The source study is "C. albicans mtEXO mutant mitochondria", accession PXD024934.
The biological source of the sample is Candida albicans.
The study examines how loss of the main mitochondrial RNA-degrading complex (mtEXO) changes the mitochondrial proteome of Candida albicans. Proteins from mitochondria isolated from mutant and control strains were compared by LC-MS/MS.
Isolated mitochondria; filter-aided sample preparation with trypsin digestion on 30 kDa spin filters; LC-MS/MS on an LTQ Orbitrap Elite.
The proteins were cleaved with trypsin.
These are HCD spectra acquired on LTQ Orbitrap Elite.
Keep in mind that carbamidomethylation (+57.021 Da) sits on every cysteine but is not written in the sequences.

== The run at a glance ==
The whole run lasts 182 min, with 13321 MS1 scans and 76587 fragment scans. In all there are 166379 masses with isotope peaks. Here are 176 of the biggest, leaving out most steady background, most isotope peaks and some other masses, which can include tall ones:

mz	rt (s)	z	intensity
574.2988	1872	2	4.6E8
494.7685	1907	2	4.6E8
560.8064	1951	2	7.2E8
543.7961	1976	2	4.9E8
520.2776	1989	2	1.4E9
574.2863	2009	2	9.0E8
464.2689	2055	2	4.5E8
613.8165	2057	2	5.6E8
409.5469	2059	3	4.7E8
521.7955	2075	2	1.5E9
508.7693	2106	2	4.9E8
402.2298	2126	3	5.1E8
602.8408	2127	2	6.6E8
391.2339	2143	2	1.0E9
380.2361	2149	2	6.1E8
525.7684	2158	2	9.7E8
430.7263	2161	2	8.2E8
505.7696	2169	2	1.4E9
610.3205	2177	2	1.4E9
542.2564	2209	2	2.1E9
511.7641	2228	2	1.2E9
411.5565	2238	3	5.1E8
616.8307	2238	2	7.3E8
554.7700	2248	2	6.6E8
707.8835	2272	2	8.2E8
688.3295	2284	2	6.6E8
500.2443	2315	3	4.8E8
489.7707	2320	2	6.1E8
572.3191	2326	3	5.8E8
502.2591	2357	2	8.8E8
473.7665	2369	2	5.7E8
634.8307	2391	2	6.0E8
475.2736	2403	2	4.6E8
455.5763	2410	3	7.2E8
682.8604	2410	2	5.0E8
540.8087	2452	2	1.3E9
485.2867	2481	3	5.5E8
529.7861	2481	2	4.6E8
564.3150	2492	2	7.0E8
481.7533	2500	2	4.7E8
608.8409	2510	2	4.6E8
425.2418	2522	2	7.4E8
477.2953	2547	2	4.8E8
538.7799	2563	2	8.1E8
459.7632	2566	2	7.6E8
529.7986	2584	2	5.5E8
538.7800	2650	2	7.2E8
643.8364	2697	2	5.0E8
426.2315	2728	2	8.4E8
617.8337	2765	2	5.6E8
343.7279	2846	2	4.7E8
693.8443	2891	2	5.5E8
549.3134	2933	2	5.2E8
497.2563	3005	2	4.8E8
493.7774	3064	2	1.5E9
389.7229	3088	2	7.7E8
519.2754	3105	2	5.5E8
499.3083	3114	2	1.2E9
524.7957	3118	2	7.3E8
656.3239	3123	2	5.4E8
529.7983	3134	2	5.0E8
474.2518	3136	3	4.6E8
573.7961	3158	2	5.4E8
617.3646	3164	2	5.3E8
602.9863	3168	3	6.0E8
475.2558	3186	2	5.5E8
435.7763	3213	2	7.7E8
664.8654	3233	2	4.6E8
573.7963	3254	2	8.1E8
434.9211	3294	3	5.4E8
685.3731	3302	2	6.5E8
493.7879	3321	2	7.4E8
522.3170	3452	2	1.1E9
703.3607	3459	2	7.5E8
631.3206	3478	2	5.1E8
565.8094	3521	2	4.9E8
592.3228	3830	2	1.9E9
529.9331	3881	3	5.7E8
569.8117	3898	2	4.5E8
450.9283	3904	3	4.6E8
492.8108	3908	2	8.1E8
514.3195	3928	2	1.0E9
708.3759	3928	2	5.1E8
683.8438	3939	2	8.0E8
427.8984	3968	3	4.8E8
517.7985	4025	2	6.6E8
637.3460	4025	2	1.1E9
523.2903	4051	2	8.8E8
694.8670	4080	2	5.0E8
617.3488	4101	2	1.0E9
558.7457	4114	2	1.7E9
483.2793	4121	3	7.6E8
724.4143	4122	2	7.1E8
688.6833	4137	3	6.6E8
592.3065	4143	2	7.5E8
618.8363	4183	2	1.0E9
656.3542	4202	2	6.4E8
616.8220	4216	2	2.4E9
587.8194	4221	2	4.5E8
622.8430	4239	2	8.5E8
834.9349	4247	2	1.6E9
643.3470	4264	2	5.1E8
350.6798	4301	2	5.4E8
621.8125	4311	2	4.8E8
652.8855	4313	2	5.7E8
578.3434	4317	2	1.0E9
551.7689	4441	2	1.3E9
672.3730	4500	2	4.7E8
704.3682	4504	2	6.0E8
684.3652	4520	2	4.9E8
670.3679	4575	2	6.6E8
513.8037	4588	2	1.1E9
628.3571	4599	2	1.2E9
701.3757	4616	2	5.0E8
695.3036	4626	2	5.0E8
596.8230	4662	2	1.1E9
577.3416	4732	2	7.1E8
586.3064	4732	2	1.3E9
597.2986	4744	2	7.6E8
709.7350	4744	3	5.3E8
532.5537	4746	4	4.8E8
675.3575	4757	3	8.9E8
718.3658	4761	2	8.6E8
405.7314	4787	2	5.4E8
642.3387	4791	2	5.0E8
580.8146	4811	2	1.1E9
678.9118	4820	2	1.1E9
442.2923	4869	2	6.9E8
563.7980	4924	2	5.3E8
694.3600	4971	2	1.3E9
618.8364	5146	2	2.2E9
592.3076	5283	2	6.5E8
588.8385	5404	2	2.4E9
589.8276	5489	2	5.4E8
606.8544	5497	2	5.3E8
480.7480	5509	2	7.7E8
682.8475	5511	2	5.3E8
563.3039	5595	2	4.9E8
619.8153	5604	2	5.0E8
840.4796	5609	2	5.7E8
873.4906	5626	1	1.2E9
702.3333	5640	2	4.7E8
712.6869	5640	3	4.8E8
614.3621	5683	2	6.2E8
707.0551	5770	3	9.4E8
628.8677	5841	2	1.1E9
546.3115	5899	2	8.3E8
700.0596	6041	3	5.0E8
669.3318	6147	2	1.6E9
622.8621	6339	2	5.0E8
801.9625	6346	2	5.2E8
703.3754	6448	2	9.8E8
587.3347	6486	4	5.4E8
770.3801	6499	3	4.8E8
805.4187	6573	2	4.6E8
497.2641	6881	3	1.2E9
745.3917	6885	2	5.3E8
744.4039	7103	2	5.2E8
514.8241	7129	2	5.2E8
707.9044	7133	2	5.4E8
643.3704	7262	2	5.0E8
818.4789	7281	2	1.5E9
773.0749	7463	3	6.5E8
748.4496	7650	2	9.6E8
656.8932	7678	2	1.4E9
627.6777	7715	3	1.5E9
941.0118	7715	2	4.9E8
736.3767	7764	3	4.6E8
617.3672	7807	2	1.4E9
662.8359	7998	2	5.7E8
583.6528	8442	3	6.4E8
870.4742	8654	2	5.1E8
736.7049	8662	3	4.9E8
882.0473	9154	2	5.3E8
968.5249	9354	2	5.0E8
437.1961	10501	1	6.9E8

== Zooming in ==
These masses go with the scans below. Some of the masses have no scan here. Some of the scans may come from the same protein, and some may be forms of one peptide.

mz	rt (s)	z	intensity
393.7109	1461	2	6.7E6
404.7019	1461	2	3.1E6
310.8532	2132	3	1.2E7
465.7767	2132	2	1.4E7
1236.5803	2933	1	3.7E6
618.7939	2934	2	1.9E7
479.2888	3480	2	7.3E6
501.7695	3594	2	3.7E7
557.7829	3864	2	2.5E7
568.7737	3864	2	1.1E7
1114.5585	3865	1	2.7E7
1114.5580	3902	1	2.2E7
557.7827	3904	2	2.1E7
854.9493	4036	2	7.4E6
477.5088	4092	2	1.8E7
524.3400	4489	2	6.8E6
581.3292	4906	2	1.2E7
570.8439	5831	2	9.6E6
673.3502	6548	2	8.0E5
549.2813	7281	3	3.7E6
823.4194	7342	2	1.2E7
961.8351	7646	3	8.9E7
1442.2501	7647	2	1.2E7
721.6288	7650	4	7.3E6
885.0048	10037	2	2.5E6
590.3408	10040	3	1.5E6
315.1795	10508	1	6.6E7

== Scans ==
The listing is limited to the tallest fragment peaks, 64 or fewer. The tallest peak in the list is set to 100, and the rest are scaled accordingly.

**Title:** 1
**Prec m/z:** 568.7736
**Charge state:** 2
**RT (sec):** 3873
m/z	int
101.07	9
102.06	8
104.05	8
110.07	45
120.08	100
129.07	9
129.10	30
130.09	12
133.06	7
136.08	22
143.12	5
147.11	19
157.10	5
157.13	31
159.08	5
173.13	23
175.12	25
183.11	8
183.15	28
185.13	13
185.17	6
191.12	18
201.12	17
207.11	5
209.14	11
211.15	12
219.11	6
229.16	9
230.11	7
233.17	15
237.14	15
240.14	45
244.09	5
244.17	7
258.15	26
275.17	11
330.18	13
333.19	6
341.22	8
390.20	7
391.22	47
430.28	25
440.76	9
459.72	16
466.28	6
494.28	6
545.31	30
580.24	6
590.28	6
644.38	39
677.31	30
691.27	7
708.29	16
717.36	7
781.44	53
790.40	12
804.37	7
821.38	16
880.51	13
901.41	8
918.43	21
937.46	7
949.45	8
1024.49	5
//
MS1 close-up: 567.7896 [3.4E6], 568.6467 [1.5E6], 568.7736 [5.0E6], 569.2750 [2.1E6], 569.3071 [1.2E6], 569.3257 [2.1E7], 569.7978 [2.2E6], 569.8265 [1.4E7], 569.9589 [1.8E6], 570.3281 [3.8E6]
Assigned peaks: y1 at 133.06, y5 at 580.24, y6 at 708.29, y7 at 821.38, y8 at 918.43, b2 at 219.11, y6-NH3 at 691.27, y8-NH3 at 901.41, a2 at 191.12, imm. Q at 101.07, imm. F at 120.08
Best candidate: FAPLQQPAEN and a sodium ion in place of a proton (+21.982 Da), position not fixed by the fragments (confidence 0.75)
Protein: Uncharacterized protein (NUO4, Q5A785), if the peptide is right

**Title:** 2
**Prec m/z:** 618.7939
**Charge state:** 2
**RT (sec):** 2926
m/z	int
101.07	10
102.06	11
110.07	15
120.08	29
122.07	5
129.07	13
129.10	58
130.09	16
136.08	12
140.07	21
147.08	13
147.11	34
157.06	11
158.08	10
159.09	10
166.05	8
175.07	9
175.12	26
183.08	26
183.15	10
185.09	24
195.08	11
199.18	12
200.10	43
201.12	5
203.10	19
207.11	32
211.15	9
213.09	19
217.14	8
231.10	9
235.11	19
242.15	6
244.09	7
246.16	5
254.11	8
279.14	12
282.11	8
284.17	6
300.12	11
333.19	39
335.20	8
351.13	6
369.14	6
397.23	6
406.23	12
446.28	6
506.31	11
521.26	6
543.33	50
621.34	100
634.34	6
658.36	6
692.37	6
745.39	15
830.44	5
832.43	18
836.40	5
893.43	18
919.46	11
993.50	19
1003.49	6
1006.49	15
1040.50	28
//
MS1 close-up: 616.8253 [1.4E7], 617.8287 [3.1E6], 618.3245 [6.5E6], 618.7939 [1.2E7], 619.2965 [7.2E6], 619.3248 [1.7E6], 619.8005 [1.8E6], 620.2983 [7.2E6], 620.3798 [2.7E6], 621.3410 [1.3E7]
Assigned peaks: y1 at 147.11, y2 at 333.19, y3 at 446.28, y4 at 543.33, y5 at 658.36, y6 at 745.39, y7 at 832.43, y8 at 919.46, y9 at 1006.49, b2 at 231.10, y1-H2O at 129.10, y1-NH3 at 130.09, b2-H2O at 213.09, b3-H2O at 300.12, a1 at 102.06, a2 at 203.10, internal PIW at 397.23, imm. W at 159.09
Best candidate: ETSSSSDPIWK (confidence 0.99)
Protein: Assembly factor CBP4 (CBP4, Q59QC6)

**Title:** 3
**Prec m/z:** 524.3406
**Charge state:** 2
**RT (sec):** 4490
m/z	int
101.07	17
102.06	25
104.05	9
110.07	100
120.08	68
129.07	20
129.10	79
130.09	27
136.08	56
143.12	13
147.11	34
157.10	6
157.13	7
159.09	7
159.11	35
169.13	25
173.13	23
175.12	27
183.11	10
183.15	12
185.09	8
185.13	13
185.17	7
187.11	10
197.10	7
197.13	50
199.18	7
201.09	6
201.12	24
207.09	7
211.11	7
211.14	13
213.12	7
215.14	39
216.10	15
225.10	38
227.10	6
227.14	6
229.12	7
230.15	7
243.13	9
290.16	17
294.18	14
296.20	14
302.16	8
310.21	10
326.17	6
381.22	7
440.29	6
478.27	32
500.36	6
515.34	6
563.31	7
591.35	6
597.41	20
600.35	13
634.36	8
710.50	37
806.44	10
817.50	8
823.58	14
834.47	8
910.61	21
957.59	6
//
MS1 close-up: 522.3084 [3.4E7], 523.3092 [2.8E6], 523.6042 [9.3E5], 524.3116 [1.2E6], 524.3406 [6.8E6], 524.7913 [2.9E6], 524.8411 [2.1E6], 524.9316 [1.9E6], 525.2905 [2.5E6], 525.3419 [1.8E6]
Assigned peaks: y1 at 175.12, y4 at 500.36, y6 at 710.50, y7 at 823.58, y8 at 910.61, b2 at 225.10, b2-H2O at 207.09, a2 at 197.10, parent-H2O(2+) at 515.34, internal PIV at 310.21, imm. H at 110.07
Best candidate: HSLPIVILR (confidence 0.99)
Protein: Acyltransferase (CAALFM_C601300WA, A0A1D8PPL6)
Likely interfering peptide: EITNLPSFK (2+), giving y1 at 147.11, b2 at 243.13, y2 at 294.18, y3 at 381.22, y4 at 478.27, y5 at 591.35, y7 at 806.44

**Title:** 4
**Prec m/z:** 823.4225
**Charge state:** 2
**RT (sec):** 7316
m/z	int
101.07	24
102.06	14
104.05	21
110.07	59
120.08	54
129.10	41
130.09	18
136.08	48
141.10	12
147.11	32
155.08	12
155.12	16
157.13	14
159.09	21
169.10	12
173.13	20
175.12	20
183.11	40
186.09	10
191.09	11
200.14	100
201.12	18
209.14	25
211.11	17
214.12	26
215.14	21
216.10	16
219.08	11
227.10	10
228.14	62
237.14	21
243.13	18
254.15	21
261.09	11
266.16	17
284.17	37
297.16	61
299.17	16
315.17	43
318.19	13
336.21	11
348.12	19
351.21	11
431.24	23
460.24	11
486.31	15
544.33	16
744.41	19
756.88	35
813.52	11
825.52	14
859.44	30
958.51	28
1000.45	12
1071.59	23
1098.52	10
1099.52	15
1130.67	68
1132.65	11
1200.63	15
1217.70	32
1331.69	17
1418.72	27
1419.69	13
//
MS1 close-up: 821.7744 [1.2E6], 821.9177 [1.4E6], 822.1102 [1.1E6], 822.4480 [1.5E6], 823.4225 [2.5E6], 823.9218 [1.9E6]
Assigned peaks: y1 at 147.11, y2 at 284.17, y3 at 431.24, y4 at 544.33, y6 at 744.41, y7 at 859.44, y8 at 958.51, y9 at 1071.59, y10 at 1200.63, y11 at 1331.69, y12 at 1418.72, b2 at 228.14, b3 at 315.17, y1-H2O at 129.10, y1-NH3 at 130.09, y2-H2O at 266.16, b2-NH3 at 211.11, b3-H2O at 297.16, a2 at 200.14, internal LS-CO at 173.13, internal LS-H2O at 183.11, internal SM-CO at 191.09, internal LS at 201.12, internal EL-CO at 215.14, internal SM at 219.08, internal EL at 243.13, internal ME at 261.09, internal SME at 348.12, imm. E at 102.06, imm. M at 104.05, imm. H at 110.07, imm. F at 120.08
Best candidate: NLSMELVDAELFHK (confidence 0.99)
Protein: Assembly factor CBP4 (CBP4, Q59QC6)

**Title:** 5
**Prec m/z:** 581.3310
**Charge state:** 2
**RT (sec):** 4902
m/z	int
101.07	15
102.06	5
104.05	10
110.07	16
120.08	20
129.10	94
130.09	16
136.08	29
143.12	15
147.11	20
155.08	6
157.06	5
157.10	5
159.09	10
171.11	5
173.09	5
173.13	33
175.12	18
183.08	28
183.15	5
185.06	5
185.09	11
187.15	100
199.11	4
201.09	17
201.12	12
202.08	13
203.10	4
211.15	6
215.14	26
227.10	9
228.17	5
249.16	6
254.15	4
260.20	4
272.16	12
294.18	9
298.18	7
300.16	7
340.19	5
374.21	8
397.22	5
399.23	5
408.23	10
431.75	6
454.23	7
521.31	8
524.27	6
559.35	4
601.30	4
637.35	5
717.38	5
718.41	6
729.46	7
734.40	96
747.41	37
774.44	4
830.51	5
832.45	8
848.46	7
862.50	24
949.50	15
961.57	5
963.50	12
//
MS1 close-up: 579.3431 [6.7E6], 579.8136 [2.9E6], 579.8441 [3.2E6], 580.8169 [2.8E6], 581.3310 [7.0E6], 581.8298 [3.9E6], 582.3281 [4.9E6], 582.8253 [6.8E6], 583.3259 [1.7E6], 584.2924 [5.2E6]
Assigned peaks: y1 at 175.12, y3 at 524.27, y4 at 637.35, y5 at 734.40, y6 at 862.50, y6(2+) at 431.75, y7 at 961.57, b2 at 201.09, b3 at 300.16, y5-NH3 at 717.38, b2-H2O at 183.08, b5-H2O(2+) at 254.15, a1 at 102.06, a2 at 173.09, a3 at 272.16, internal PLW at 397.22, imm. Y at 136.08, imm. W at 159.09
Best candidate: [Acetyl]-SAVKPLWYR (confidence 0.90)
Protein: Assembly factor CBP4 (CBP4, Q59QC6)
Likely interfering peptide: TLTTPELNFK (2+), giving y1 at 147.11, b2 at 215.14, y2 at 294.18, y3 at 408.23, y4 at 521.31, y6 at 747.41, y7 at 848.46, y8 at 949.50

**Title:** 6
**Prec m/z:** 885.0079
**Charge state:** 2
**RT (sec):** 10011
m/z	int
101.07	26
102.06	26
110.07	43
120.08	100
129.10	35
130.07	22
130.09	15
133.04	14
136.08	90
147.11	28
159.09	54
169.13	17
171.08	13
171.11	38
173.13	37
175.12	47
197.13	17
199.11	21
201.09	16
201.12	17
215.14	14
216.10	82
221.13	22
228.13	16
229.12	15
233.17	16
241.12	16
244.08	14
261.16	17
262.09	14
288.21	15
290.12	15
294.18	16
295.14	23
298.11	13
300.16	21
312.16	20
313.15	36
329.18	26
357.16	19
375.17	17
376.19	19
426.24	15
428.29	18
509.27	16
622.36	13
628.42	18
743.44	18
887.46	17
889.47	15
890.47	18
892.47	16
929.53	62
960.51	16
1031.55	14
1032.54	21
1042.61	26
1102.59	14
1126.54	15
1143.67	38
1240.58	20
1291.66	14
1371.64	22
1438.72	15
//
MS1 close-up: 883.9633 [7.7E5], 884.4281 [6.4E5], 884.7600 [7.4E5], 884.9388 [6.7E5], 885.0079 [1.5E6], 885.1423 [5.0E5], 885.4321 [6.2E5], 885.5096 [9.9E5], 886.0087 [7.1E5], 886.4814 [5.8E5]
Assigned peaks: y1 at 175.12, y6 at 628.42, y7 at 743.44, y8 at 929.53, y9 at 1042.61, y10 at 1143.67, b2 at 201.12, a2 at 173.13, internal PTN-H2O at 295.14, internal DIA at 300.16, internal PTN at 313.15, internal TNL at 329.18, internal PTNL at 426.24, imm. W at 159.09
Best candidate: TVPTNLTIWDIAGLVR (confidence 0.90)
Protein: Obg-like ATPase homolog (CAALFM_C604450WA, A0A1D8PQE7)

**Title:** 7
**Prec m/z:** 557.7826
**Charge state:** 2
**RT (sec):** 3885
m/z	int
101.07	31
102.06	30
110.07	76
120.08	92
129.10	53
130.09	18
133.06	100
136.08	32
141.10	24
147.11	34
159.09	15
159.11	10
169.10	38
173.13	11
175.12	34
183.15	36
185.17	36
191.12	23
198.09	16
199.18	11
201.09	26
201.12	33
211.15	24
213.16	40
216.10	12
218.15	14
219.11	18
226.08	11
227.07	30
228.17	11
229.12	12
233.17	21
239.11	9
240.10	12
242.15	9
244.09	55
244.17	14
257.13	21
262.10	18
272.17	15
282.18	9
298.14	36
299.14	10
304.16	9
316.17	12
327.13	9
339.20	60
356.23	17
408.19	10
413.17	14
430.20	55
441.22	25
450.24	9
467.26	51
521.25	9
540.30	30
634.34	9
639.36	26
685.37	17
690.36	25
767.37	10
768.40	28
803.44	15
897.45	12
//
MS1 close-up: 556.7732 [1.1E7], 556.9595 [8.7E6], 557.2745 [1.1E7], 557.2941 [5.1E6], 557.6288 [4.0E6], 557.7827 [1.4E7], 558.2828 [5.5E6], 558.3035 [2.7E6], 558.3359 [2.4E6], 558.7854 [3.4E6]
Assigned peaks: y1 at 133.06, y2 at 262.10, y4 at 430.20, b2 at 219.11, b3 at 316.17, b6 at 685.37, y2-H2O at 244.09, y4-NH3 at 413.17, a2 at 191.12, internal APL at 282.18, internal PAE at 298.14, internal PLQ at 339.20, internal PLQQ at 467.26, imm. Q at 101.07, imm. E at 102.06, imm. F at 120.08
Best candidate: FAPLQQPAEN (confidence 0.99)
Protein: Uncharacterized protein (NUO4, Q5A785)

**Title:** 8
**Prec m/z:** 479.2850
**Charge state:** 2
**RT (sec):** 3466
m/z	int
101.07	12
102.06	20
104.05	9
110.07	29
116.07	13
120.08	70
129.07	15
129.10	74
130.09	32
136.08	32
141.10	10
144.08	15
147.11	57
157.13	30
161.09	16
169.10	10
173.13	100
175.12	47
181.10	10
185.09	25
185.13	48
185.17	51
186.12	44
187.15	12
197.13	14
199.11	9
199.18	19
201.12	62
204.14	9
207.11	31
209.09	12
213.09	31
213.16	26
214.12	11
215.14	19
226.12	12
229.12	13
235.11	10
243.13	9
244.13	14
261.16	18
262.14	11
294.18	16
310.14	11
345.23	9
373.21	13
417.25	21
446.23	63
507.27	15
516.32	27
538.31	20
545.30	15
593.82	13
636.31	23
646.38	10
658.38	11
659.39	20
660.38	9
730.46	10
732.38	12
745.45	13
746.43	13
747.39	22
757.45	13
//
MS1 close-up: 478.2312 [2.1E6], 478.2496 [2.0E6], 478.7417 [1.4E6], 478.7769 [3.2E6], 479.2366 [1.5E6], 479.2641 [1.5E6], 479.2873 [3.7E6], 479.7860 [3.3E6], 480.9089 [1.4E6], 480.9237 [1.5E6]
Assigned peaks: y1 at 147.11, y2 at 262.14, y4 at 446.23, y5 at 545.30, y6 at 658.38, y7 at 757.45, b2 at 201.12, y1-H2O at 129.10, y1-NH3 at 130.09, y2-H2O at 244.13, a2 at 173.13
Best candidate: SIVLVPSDK (confidence 0.99)
Protein: Obg-like ATPase homolog (CAALFM_C604450WA, A0A1D8PQE7)

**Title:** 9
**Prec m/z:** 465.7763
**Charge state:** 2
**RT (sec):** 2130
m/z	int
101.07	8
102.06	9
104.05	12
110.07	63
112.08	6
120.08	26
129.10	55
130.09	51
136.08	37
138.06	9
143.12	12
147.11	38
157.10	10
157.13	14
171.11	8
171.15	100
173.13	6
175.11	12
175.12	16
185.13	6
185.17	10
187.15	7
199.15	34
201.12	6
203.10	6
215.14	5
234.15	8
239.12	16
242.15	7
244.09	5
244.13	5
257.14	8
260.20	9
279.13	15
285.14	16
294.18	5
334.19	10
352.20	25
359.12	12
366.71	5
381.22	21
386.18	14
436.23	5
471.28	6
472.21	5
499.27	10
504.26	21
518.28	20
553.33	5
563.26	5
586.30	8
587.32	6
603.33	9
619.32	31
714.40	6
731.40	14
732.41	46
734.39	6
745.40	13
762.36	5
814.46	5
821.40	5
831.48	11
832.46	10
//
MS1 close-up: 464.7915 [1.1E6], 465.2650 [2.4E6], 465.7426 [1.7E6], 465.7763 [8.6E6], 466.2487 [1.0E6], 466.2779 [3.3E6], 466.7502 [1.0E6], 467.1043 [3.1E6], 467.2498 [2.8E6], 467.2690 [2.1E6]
Assigned peaks: y1 at 147.11, y2 at 234.15, y3 at 381.22, y4 at 518.28, y5 at 619.32, y6 at 732.41, y6(2+) at 366.71, y7 at 831.48, b2 at 199.15, y1-H2O at 129.10, y1-NH3 at 130.09, y6-H2O at 714.40, y7-NH3 at 814.46, a2 at 171.15, internal IT-CO at 187.15, internal IT at 215.14, internal TH at 239.12, internal HF-CO at 257.14, internal HF at 285.14, internal ITH-H2O at 334.19, internal ITH at 352.20, internal THF at 386.18, internal ITHF at 499.27, imm. H at 110.07, imm. F at 120.08
Best candidate: VVITHFSK (confidence 0.99)
Protein: Elongation of fatty acids protein (FEN1, Q59PF0)

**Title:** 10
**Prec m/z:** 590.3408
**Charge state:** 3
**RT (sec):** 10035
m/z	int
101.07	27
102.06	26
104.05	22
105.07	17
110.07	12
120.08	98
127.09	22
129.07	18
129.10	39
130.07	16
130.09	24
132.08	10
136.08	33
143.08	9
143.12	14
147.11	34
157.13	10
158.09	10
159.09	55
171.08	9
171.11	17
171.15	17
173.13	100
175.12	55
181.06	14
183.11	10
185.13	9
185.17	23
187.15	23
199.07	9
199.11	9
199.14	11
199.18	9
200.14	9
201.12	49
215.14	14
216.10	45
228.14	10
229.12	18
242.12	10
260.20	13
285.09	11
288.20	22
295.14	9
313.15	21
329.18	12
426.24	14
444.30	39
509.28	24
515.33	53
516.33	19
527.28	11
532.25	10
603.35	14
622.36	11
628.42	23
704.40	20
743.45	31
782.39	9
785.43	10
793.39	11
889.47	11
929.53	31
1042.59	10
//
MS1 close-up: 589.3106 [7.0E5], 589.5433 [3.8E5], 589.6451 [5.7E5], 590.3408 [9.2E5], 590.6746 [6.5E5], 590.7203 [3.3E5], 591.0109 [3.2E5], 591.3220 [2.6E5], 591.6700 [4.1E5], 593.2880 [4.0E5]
Same neutral mass as scan 6, at another charge and at about the same time. The peaks in common include scan 6's b2, y1, y6, y7 and y8.
Assigned peaks: y1 at 175.12, y4 at 444.30, y5 at 515.33, y6 at 628.42, y7 at 743.45, y8 at 929.53, b2 at 201.12, y1-NH3 at 158.09, b2-H2O at 183.11, a2 at 173.13, internal PTN-H2O at 295.14, internal PTN at 313.15, internal TNL at 329.18, internal PTNL at 426.24, imm. W at 159.09
Best candidate: TVPTNLTIWDIAGLVR (confidence 0.99)
Protein: Obg-like ATPase homolog (CAALFM_C604450WA, A0A1D8PQE7)

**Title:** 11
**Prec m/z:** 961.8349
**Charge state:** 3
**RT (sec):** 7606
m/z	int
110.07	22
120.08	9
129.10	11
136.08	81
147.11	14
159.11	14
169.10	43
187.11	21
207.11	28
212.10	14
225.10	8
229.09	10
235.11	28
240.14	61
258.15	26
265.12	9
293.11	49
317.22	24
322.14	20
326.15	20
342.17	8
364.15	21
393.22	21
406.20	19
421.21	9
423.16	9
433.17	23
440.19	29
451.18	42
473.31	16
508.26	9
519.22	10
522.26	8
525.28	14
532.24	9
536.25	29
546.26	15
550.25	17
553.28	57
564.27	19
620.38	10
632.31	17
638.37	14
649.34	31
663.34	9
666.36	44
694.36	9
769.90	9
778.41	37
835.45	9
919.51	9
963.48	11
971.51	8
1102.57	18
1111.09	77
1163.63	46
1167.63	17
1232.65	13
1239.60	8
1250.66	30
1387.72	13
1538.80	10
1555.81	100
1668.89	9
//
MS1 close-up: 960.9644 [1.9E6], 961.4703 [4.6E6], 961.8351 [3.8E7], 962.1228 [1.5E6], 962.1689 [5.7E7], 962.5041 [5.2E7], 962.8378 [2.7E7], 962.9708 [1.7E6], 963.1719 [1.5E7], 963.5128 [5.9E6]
Assigned peaks: y1 at 147.11, y3 at 317.22, y3(2+) at 159.11, y5 at 473.31, y6 at 620.38, y9 at 919.51, y11 at 1163.63, y12 at 1250.66, y13 at 1387.72, y13(2+) at 694.36, y15 at 1555.81, y15(2+) at 778.41, y16 at 1668.89, y21(2+) at 1111.09, y22(2+) at 1167.63, b2 at 187.11, b3 at 258.15, b4 at 421.21, b5 at 550.25, b6 at 663.34, y1-H2O at 129.10, y10-NH3(2+) at 525.28, y12-H2O at 1232.65, y15-NH3(2+) at 769.90, y21-NH3(2+) at 1102.57, b2-H2O at 169.10, b3-H2O at 240.14, b5-H2O at 532.24, a5 at 522.26, internal AY-CO at 207.11, internal PN at 212.10, internal HS at 225.10, internal NN at 229.09, internal AY at 235.11, internal YE-CO at 265.12, internal YE at 293.11, internal SAY at 322.14, internal PNN at 326.15, internal AYE at 364.15, internal YEL at 406.20, internal PNNN at 440.19, internal SAYE at 451.18, internal PNNNL at 553.28, internal PNNNLI at 666.36, imm. H at 110.07, imm. F at 120.08, imm. Y at 136.08
Best candidate: VSAYELPNNNLIPAHSPFGNQFGVGIK (confidence 0.99)
Protein: Uncharacterized protein (NUO4, Q5A785)

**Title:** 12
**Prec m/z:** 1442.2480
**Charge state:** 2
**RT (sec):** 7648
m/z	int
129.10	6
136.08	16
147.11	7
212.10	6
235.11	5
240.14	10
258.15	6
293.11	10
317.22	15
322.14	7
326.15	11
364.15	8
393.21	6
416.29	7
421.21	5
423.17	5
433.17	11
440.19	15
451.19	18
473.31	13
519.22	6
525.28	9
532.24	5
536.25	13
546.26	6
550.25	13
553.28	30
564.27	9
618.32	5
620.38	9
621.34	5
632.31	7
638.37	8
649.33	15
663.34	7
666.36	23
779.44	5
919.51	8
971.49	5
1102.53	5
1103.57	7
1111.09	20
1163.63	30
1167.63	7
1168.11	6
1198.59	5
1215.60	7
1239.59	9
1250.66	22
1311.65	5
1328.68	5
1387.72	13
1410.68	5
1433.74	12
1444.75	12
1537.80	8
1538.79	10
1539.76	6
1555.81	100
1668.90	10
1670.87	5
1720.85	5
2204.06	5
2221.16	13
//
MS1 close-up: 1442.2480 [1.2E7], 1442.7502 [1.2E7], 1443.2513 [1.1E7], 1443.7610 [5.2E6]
The same neutral mass as scan 11, at another charge. Recurring here: scan 11's y9, y11, y12, y13, y15, y16, y21(2+) and y22(2+).
Assigned peaks: y1 at 147.11, y3 at 317.22, y4 at 416.29, y5 at 473.31, y6 at 620.38, y9 at 919.51, y11 at 1163.63, y12 at 1250.66, y13 at 1387.72, y15 at 1555.81, y16 at 1668.90, y21 at 2221.16, y21(2+) at 1111.09, y22(2+) at 1167.63, b3 at 258.15, b4 at 421.21, b5 at 550.25, b6 at 663.34, b11 at 1215.60, b12 at 1328.68, y1-H2O at 129.10, y15-H2O at 1537.80, y15-NH3 at 1538.79, b3-H2O at 240.14, b5-H2O at 532.24, b11-NH3 at 1198.59, a4 at 393.21, parent-NH3(2+) at 1433.74, internal PN at 212.10, internal AY at 235.11, internal YE at 293.11, internal SAY at 322.14, internal PNN at 326.15, internal AYE at 364.15, internal PNNN at 440.19, internal SAYE at 451.19, internal PNNNL at 553.28, internal PNNNLI at 666.36, imm. Y at 136.08
Best candidate: VSAYELPNNNLIPAHSPFGNQFGVGIK (confidence 0.99)
Protein: Uncharacterized protein (NUO4, Q5A785)

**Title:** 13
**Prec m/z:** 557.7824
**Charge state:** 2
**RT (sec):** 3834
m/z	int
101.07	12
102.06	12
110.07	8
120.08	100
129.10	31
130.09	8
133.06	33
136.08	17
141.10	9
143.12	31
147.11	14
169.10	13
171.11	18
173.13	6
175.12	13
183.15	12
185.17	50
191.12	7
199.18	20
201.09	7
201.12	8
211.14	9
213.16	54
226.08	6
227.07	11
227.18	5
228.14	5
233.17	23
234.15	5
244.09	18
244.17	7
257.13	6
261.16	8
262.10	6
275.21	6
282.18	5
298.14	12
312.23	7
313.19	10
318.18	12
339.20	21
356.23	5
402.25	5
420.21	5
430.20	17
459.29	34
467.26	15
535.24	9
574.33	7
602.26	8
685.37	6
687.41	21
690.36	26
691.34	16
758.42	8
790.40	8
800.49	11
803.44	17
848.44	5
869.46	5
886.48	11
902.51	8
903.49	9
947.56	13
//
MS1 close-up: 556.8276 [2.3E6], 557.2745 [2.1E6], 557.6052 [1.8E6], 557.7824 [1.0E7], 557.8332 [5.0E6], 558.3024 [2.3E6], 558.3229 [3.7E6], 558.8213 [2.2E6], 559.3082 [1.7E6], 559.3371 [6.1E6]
The same precursor as scan 7. The peaks in common include that scan's b6, y1, y2 and y4.
Assigned peaks: y1 at 133.06, y2 at 262.10, y4 at 430.20, b6 at 685.37, y2-H2O at 244.09, a2 at 191.12, internal APL at 282.18, internal PAE at 298.14, internal PLQ at 339.20, internal PLQQ at 467.26, imm. Q at 101.07, imm. E at 102.06, imm. F at 120.08
Best candidate: FAPLQQPAEN (confidence 0.90)
Protein: Uncharacterized protein (NUO4, Q5A785)

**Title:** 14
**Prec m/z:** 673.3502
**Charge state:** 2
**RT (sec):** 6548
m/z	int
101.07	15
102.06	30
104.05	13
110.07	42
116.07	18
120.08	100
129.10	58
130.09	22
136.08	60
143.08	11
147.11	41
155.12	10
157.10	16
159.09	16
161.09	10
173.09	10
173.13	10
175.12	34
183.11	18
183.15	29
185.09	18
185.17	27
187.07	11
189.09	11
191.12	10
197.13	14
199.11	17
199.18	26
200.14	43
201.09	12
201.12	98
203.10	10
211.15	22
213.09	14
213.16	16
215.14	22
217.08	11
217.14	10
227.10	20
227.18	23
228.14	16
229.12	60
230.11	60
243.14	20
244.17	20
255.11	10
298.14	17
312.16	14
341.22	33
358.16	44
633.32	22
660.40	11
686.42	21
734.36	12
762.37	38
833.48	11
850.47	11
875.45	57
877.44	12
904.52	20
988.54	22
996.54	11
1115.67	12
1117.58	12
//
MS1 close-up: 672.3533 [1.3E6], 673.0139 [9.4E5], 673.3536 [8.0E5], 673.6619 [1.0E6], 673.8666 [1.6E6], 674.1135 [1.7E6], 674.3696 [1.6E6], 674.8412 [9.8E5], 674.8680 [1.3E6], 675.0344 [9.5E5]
Assigned peaks: y1 at 175.12, y5 at 633.32, y6 at 762.37, y7 at 875.45, y8 at 988.54, y9 at 1117.58, b2 at 229.12, b3 at 358.16, a2 at 201.12, imm. E at 102.06
Best candidate: DLEIIESEIER (confidence 0.99)
Protein: Obg-like ATPase homolog (CAALFM_C604450WA, A0A1D8PQE7)

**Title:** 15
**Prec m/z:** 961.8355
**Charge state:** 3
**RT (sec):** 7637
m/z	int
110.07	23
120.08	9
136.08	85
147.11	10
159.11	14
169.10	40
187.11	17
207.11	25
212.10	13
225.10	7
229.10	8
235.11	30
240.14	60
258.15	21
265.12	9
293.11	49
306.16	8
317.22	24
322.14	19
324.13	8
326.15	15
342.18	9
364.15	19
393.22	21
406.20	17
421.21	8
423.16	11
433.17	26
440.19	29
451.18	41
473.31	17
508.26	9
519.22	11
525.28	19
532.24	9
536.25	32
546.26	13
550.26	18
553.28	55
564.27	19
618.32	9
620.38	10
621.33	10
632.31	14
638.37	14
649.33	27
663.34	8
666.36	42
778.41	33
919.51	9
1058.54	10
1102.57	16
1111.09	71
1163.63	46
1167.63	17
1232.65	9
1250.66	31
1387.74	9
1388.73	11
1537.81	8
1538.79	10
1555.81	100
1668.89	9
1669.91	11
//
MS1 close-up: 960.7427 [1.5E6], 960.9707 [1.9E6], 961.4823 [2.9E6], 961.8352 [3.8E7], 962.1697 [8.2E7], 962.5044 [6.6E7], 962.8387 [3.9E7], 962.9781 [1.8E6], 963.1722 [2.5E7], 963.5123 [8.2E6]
Same precursor as scan 11. Shared peaks include that scan's y9, y11, y12, y15, y15(2+), y16, y21(2+) and y22(2+).
Assigned peaks: y1 at 147.11, y3 at 317.22, y3(2+) at 159.11, y5 at 473.31, y6 at 620.38, y9 at 919.51, y11 at 1163.63, y12 at 1250.66, y15 at 1555.81, y15(2+) at 778.41, y16 at 1668.89, y21(2+) at 1111.09, y22(2+) at 1167.63, b2 at 187.11, b3 at 258.15, b4 at 421.21, b5 at 550.26, b6 at 663.34, y10-NH3(2+) at 525.28, y12-H2O at 1232.65, y15-H2O at 1537.81, y15-NH3 at 1538.79, y21-NH3(2+) at 1102.57, b2-H2O at 169.10, b3-H2O at 240.14, b5-H2O at 532.24, internal AY-CO at 207.11, internal PN at 212.10, internal HS at 225.10, internal NN at 229.10, internal AY at 235.11, internal YE-CO at 265.12, internal YE at 293.11, internal PAH at 306.16, internal SAY at 322.14, internal PNN at 326.15, internal AYE at 364.15, internal YEL at 406.20, internal PNNN at 440.19, internal SAYE at 451.18, internal PNNNL at 553.28, internal PNNNLI at 666.36, imm. H at 110.07, imm. F at 120.08, imm. Y at 136.08
Best candidate: VSAYELPNNNLIPAHSPFGNQFGVGIK (confidence 0.99)
Protein: Uncharacterized protein (NUO4, Q5A785)

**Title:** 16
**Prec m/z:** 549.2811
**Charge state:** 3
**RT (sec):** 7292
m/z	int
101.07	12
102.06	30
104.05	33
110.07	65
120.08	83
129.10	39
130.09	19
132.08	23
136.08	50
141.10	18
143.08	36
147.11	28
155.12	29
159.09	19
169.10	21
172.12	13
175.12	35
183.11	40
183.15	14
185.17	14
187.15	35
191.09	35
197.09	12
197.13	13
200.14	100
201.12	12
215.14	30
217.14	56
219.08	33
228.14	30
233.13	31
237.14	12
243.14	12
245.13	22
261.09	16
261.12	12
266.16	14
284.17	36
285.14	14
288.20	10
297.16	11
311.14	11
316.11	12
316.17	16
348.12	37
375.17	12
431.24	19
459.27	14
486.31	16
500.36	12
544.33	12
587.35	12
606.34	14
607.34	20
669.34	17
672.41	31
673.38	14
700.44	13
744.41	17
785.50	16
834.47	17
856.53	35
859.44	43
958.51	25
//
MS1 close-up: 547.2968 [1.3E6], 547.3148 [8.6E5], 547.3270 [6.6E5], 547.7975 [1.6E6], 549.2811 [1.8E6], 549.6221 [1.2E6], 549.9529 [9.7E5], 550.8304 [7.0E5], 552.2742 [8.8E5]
The same neutral mass as scan 4, at another charge and at about the same time. Recurring here: that scan's b2, y1, y2, y3, y4, y6, y7 and y8.
Assigned peaks: y1 at 147.11, y2 at 284.17, y3 at 431.24, y4 at 544.33, y6 at 744.41, y7 at 859.44, y8 at 958.51, b2 at 228.14, y1-H2O at 129.10, y1-NH3 at 130.09, y2-H2O at 266.16, b3-H2O at 297.16, a2 at 200.14, internal DAE at 316.11, internal SME at 348.12, imm. E at 102.06, imm. M at 104.05, imm. H at 110.07, imm. F at 120.08
Best candidate: NLSMELVDAELFHK (confidence 0.99)
Protein: Assembly factor CBP4 (CBP4, Q59QC6)

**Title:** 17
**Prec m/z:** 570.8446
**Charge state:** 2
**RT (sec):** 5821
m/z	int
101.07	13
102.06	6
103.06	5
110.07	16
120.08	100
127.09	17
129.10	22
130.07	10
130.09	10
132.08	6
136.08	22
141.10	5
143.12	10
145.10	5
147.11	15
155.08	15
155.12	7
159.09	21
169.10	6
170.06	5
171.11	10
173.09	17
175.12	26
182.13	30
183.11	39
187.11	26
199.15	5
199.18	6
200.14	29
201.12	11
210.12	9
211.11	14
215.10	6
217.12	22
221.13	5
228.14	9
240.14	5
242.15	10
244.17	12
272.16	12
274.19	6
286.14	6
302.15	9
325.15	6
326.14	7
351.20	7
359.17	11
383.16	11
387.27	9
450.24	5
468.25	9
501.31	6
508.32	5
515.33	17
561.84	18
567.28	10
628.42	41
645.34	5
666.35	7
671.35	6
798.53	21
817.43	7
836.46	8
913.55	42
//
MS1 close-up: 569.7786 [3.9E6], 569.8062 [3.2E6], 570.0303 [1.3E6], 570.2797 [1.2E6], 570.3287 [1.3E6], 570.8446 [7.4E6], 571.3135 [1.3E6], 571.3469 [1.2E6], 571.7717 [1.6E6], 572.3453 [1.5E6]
Assigned peaks: y1 at 175.12, y2 at 274.19, y3 at 387.27, y4 at 515.33, y5 at 628.42, y7 at 798.53, y8 at 913.55, b2 at 228.14, b2-H2O at 210.12, b2-NH3 at 211.11, b3-H2O at 325.15, b3-NH3 at 326.14, b4-NH3 at 383.16, a1 at 101.07, a2 at 200.14, parent-H2O(2+) at 561.84, internal DGI at 286.14
Best candidate: QVDGILQIVR (confidence 0.99)
Protein: Obg-like ATPase homolog (CAALFM_C604450WA, A0A1D8PQE7)

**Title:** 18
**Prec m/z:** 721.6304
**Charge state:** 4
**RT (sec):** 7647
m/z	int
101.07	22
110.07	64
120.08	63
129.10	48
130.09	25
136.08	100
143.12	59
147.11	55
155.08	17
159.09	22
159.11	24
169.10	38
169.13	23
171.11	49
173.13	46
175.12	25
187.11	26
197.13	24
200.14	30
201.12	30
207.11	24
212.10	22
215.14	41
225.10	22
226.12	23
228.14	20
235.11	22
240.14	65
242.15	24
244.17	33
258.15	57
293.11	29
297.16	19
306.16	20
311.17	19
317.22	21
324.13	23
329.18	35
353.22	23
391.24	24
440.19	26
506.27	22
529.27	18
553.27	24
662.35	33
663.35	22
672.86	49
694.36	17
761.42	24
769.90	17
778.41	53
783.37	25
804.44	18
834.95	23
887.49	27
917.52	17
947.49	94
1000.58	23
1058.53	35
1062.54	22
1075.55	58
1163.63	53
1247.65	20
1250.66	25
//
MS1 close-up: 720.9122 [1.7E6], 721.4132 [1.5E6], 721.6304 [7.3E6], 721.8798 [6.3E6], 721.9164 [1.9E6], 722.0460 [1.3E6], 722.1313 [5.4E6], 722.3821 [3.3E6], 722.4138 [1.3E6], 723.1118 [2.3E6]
The same neutral mass as scan 15, in a different charge state and at about the same time. The peaks in common include that scan's b2, b3, y1, y3, y3(2+), y11, y12 and y15(2+).
Assigned peaks: y1 at 147.11, y3 at 317.22, y3(2+) at 159.11, y11 at 1163.63, y12 at 1250.66, y13(2+) at 694.36, y15(2+) at 778.41, y16(2+) at 834.95, b2 at 187.11, b3 at 258.15, y1-H2O at 129.10, y1-NH3 at 130.09, b2-H2O at 169.10, b3-H2O at 240.14, internal PAH at 306.16, internal PNNN at 440.19, internal PNNNL at 553.27, imm. Q at 101.07, imm. H at 110.07, imm. F at 120.08, imm. Y at 136.08
Best candidate: VSAYELPNNNLIPAHSPFGNQFGVGIK (confidence 0.90)
Protein: Uncharacterized protein (NUO4, Q5A785)

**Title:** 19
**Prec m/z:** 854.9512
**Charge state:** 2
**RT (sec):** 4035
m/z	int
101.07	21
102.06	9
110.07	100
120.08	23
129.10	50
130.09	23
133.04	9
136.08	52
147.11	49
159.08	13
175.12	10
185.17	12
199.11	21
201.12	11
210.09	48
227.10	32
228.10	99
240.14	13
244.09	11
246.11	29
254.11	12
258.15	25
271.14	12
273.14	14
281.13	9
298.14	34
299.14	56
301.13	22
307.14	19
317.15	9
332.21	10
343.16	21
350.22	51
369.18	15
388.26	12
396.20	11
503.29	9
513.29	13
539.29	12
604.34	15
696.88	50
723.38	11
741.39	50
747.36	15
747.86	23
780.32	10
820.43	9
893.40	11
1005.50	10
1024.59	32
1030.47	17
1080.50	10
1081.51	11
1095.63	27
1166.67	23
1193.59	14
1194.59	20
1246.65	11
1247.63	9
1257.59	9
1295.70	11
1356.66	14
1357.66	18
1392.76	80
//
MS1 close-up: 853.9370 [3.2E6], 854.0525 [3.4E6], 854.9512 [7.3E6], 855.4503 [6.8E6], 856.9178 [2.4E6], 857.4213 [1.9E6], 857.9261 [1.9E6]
Assigned peaks: y1 at 147.11, y3 at 388.26, y4 at 503.29, y5 at 604.34, y6 at 741.39, y9 at 1024.59, y10 at 1095.63, y11 at 1166.67, y12 at 1295.70, y13 at 1392.76, y13(2+) at 696.88, b3 at 246.11, b4 at 317.15, y1-H2O at 129.10, y1-NH3 at 130.09, y2-NH3 at 258.15, y6-H2O at 723.38, b3-H2O at 228.10, b4-H2O at 299.14, internal PE-CO at 199.11, internal PE at 227.10, internal APE at 298.14, internal APEA at 369.18, internal PEAAGL at 539.29, imm. Q at 101.07, imm. E at 102.06, imm. H at 110.07
Best candidate: GSTAPEAAGLIHTDLQK (confidence 0.99)
Protein: Obg-like ATPase homolog (CAALFM_C604450WA, A0A1D8PQE7)

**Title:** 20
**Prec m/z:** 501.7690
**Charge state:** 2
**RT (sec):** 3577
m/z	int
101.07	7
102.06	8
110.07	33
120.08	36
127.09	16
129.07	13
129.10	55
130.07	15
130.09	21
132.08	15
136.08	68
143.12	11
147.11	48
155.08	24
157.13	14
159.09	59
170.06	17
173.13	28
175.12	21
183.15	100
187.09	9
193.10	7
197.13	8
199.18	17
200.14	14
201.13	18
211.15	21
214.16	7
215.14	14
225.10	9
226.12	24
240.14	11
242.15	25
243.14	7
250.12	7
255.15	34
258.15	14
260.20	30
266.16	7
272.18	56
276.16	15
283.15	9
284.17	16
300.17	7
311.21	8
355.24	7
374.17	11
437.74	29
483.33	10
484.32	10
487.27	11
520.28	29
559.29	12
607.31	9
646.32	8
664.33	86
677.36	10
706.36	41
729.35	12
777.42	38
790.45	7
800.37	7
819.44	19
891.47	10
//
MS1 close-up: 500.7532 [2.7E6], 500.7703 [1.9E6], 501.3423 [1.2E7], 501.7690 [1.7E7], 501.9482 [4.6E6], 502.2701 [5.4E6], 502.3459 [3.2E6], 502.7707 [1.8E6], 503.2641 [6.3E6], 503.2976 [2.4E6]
Assigned peaks: y1 at 147.11, y2 at 276.16, y4 at 520.28, y5 at 607.31, y6 at 664.33, y7 at 777.42, y8(2+) at 437.74, b2 at 129.07, b3 at 226.12, y1-H2O at 129.10, y1-NH3 at 130.09, y2-H2O at 258.15, y6-H2O at 646.32, a2 at 101.07, internal PFE at 374.17, imm. E at 102.06, imm. F at 120.08
Best candidate: AGPIGSPFEK (confidence 0.99)
Protein: Assembly factor CBP4 (CBP4, Q59QC6)

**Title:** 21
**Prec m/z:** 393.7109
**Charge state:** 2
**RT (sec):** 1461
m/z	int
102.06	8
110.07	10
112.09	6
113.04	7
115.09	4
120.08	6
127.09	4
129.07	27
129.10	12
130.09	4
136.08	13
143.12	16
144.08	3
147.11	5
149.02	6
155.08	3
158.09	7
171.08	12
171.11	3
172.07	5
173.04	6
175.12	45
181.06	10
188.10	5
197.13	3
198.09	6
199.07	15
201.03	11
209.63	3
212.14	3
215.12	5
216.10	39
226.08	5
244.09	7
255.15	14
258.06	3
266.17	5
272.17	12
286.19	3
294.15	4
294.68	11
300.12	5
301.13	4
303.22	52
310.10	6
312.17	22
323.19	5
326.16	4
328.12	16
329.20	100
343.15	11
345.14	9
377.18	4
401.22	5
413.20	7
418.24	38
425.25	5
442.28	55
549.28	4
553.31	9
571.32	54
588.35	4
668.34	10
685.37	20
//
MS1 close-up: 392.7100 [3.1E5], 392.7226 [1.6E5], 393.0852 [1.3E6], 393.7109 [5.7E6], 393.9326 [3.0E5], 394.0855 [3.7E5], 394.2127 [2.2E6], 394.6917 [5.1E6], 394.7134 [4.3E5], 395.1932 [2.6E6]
Assigned peaks: y1 at 175.12, y2 at 272.17, y3 at 329.20, y4 at 442.28, y5 at 571.32, y6 at 685.37, b2 at 216.10, b3 at 345.14, y1-NH3 at 158.09, y2-NH3 at 255.15, y3-NH3 at 312.17, y4-NH3 at 425.25, y5-H2O at 553.31, y6-NH3 at 668.34, b2-H2O at 198.09, b2-NH3 at 199.07, b3-NH3 at 328.12, a2 at 188.10, internal GP-CO at 127.09, internal LG-CO at 143.12, internal GP at 155.08, internal LG at 171.11, internal NE-H2O at 226.08, internal NE at 244.09, imm. E at 102.06, imm. R-NH3 at 112.09
Best candidate: TNELGPR (confidence 0.99)
Protein: Uncharacterized protein (NUO4, Q5A785)

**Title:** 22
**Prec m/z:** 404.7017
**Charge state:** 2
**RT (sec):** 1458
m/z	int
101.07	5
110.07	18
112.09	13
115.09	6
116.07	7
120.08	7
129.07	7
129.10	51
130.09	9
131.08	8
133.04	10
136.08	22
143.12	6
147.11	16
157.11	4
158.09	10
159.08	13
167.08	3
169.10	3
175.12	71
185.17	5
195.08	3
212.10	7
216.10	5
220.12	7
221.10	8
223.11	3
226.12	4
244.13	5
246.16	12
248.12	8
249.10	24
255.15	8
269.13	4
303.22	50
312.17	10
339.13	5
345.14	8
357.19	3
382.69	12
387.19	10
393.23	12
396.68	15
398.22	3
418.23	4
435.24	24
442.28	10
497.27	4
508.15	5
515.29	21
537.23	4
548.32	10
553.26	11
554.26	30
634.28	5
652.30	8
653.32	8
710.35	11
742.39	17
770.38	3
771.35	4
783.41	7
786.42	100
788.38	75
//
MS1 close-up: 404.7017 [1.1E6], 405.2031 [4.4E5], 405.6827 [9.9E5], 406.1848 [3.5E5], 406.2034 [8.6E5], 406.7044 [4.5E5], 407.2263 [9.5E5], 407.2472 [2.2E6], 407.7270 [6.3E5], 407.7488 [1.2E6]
Assigned peaks: y1 at 175.12, y4 at 442.28, b2 at 216.10, b5 at 537.23, b6 at 634.28, y1-H2O at 157.11, y1-NH3 at 158.09, y2-NH3 at 255.15, y3-NH3 at 312.17, a3 at 339.13, imm. R-NH3 at 112.09
Best candidate: TNELGPR and a sodium ion in place of a proton (+21.982 Da), position not fixed by the fragments (confidence 0.40)
Protein: Uncharacterized protein (NUO4, Q5A785), if the peptide is right

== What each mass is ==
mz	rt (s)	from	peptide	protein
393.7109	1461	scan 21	TNELGPR	NUO4
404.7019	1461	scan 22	TNELGPR and a sodium ion in place of a proton (+21.982 Da), position not fixed by the fragments (only a guess)	NUO4, if the peptide is right
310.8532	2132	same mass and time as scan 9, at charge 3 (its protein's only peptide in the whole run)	VVITHFSK	FEN1 (rests on one peptide)
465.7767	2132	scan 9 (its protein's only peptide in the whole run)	VVITHFSK	FEN1 (rests on one peptide)
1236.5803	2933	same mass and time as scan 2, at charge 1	ETSSSSDPIWK	CBP4
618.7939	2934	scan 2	ETSSSSDPIWK	CBP4
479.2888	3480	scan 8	SIVLVPSDK	Obg-like ATPase homolog (A0A1D8PQE7)
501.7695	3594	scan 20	AGPIGSPFEK	CBP4
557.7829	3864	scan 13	FAPLQQPAEN	NUO4
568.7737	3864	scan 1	FAPLQQPAEN, carrying a sodium ion in place of a proton (+21.982 Da) at an undetermined site (uncertain)	NUO4, if the peptide is right
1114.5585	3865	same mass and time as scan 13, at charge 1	FAPLQQPAEN	NUO4
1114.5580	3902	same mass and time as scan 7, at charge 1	FAPLQQPAEN	NUO4
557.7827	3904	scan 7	FAPLQQPAEN	NUO4
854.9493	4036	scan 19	GSTAPEAAGLIHTDLQK	Obg-like ATPase homolog (A0A1D8PQE7)
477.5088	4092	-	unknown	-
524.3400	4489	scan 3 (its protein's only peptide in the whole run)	HSLPIVILR	Acyltransferase (A0A1D8PPL6) (rests on one peptide)
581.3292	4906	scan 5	[Acetyl]-SAVKPLWYR	CBP4
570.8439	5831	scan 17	QVDGILQIVR	Obg-like ATPase homolog (A0A1D8PQE7)
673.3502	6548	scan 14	DLEIIESEIER	Obg-like ATPase homolog (A0A1D8PQE7)
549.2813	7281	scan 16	NLSMELVDAELFHK	CBP4
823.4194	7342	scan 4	NLSMELVDAELFHK	CBP4
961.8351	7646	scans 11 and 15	VSAYELPNNNLIPAHSPFGNQFGVGIK	NUO4
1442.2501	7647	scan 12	VSAYELPNNNLIPAHSPFGNQFGVGIK	NUO4
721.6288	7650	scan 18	VSAYELPNNNLIPAHSPFGNQFGVGIK	NUO4
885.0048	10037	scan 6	TVPTNLTIWDIAGLVR	Obg-like ATPase homolog (A0A1D8PQE7)
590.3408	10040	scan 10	TVPTNLTIWDIAGLVR	Obg-like ATPase homolog (A0A1D8PQE7)
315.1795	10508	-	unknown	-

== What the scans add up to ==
- Scans 2, 4, 5, 16 and 20: 4 peptides of Assembly factor CBP4 (CBP4, Q59QC6). These scans cover residues 2-10, 71-91 and 95-108 of its 144 residues.
- Scans 6, 8, 10, 14, 17 and 19: 5 peptides of Obg-like ATPase homolog (CAALFM_C604450WA, A0A1D8PQE7). These scans cover residues 71-79, 92-107, 125-134, 166-176 and 325-341 of its 396 residues.
- Scans 7, 11, 12, 13, 15, 18 and 21: 3 peptides of Uncharacterized protein (NUO4, Q5A785). These scans cover residues 117-150 and 157-166 of its 166 residues. Scans 1 and 22 may belong here too.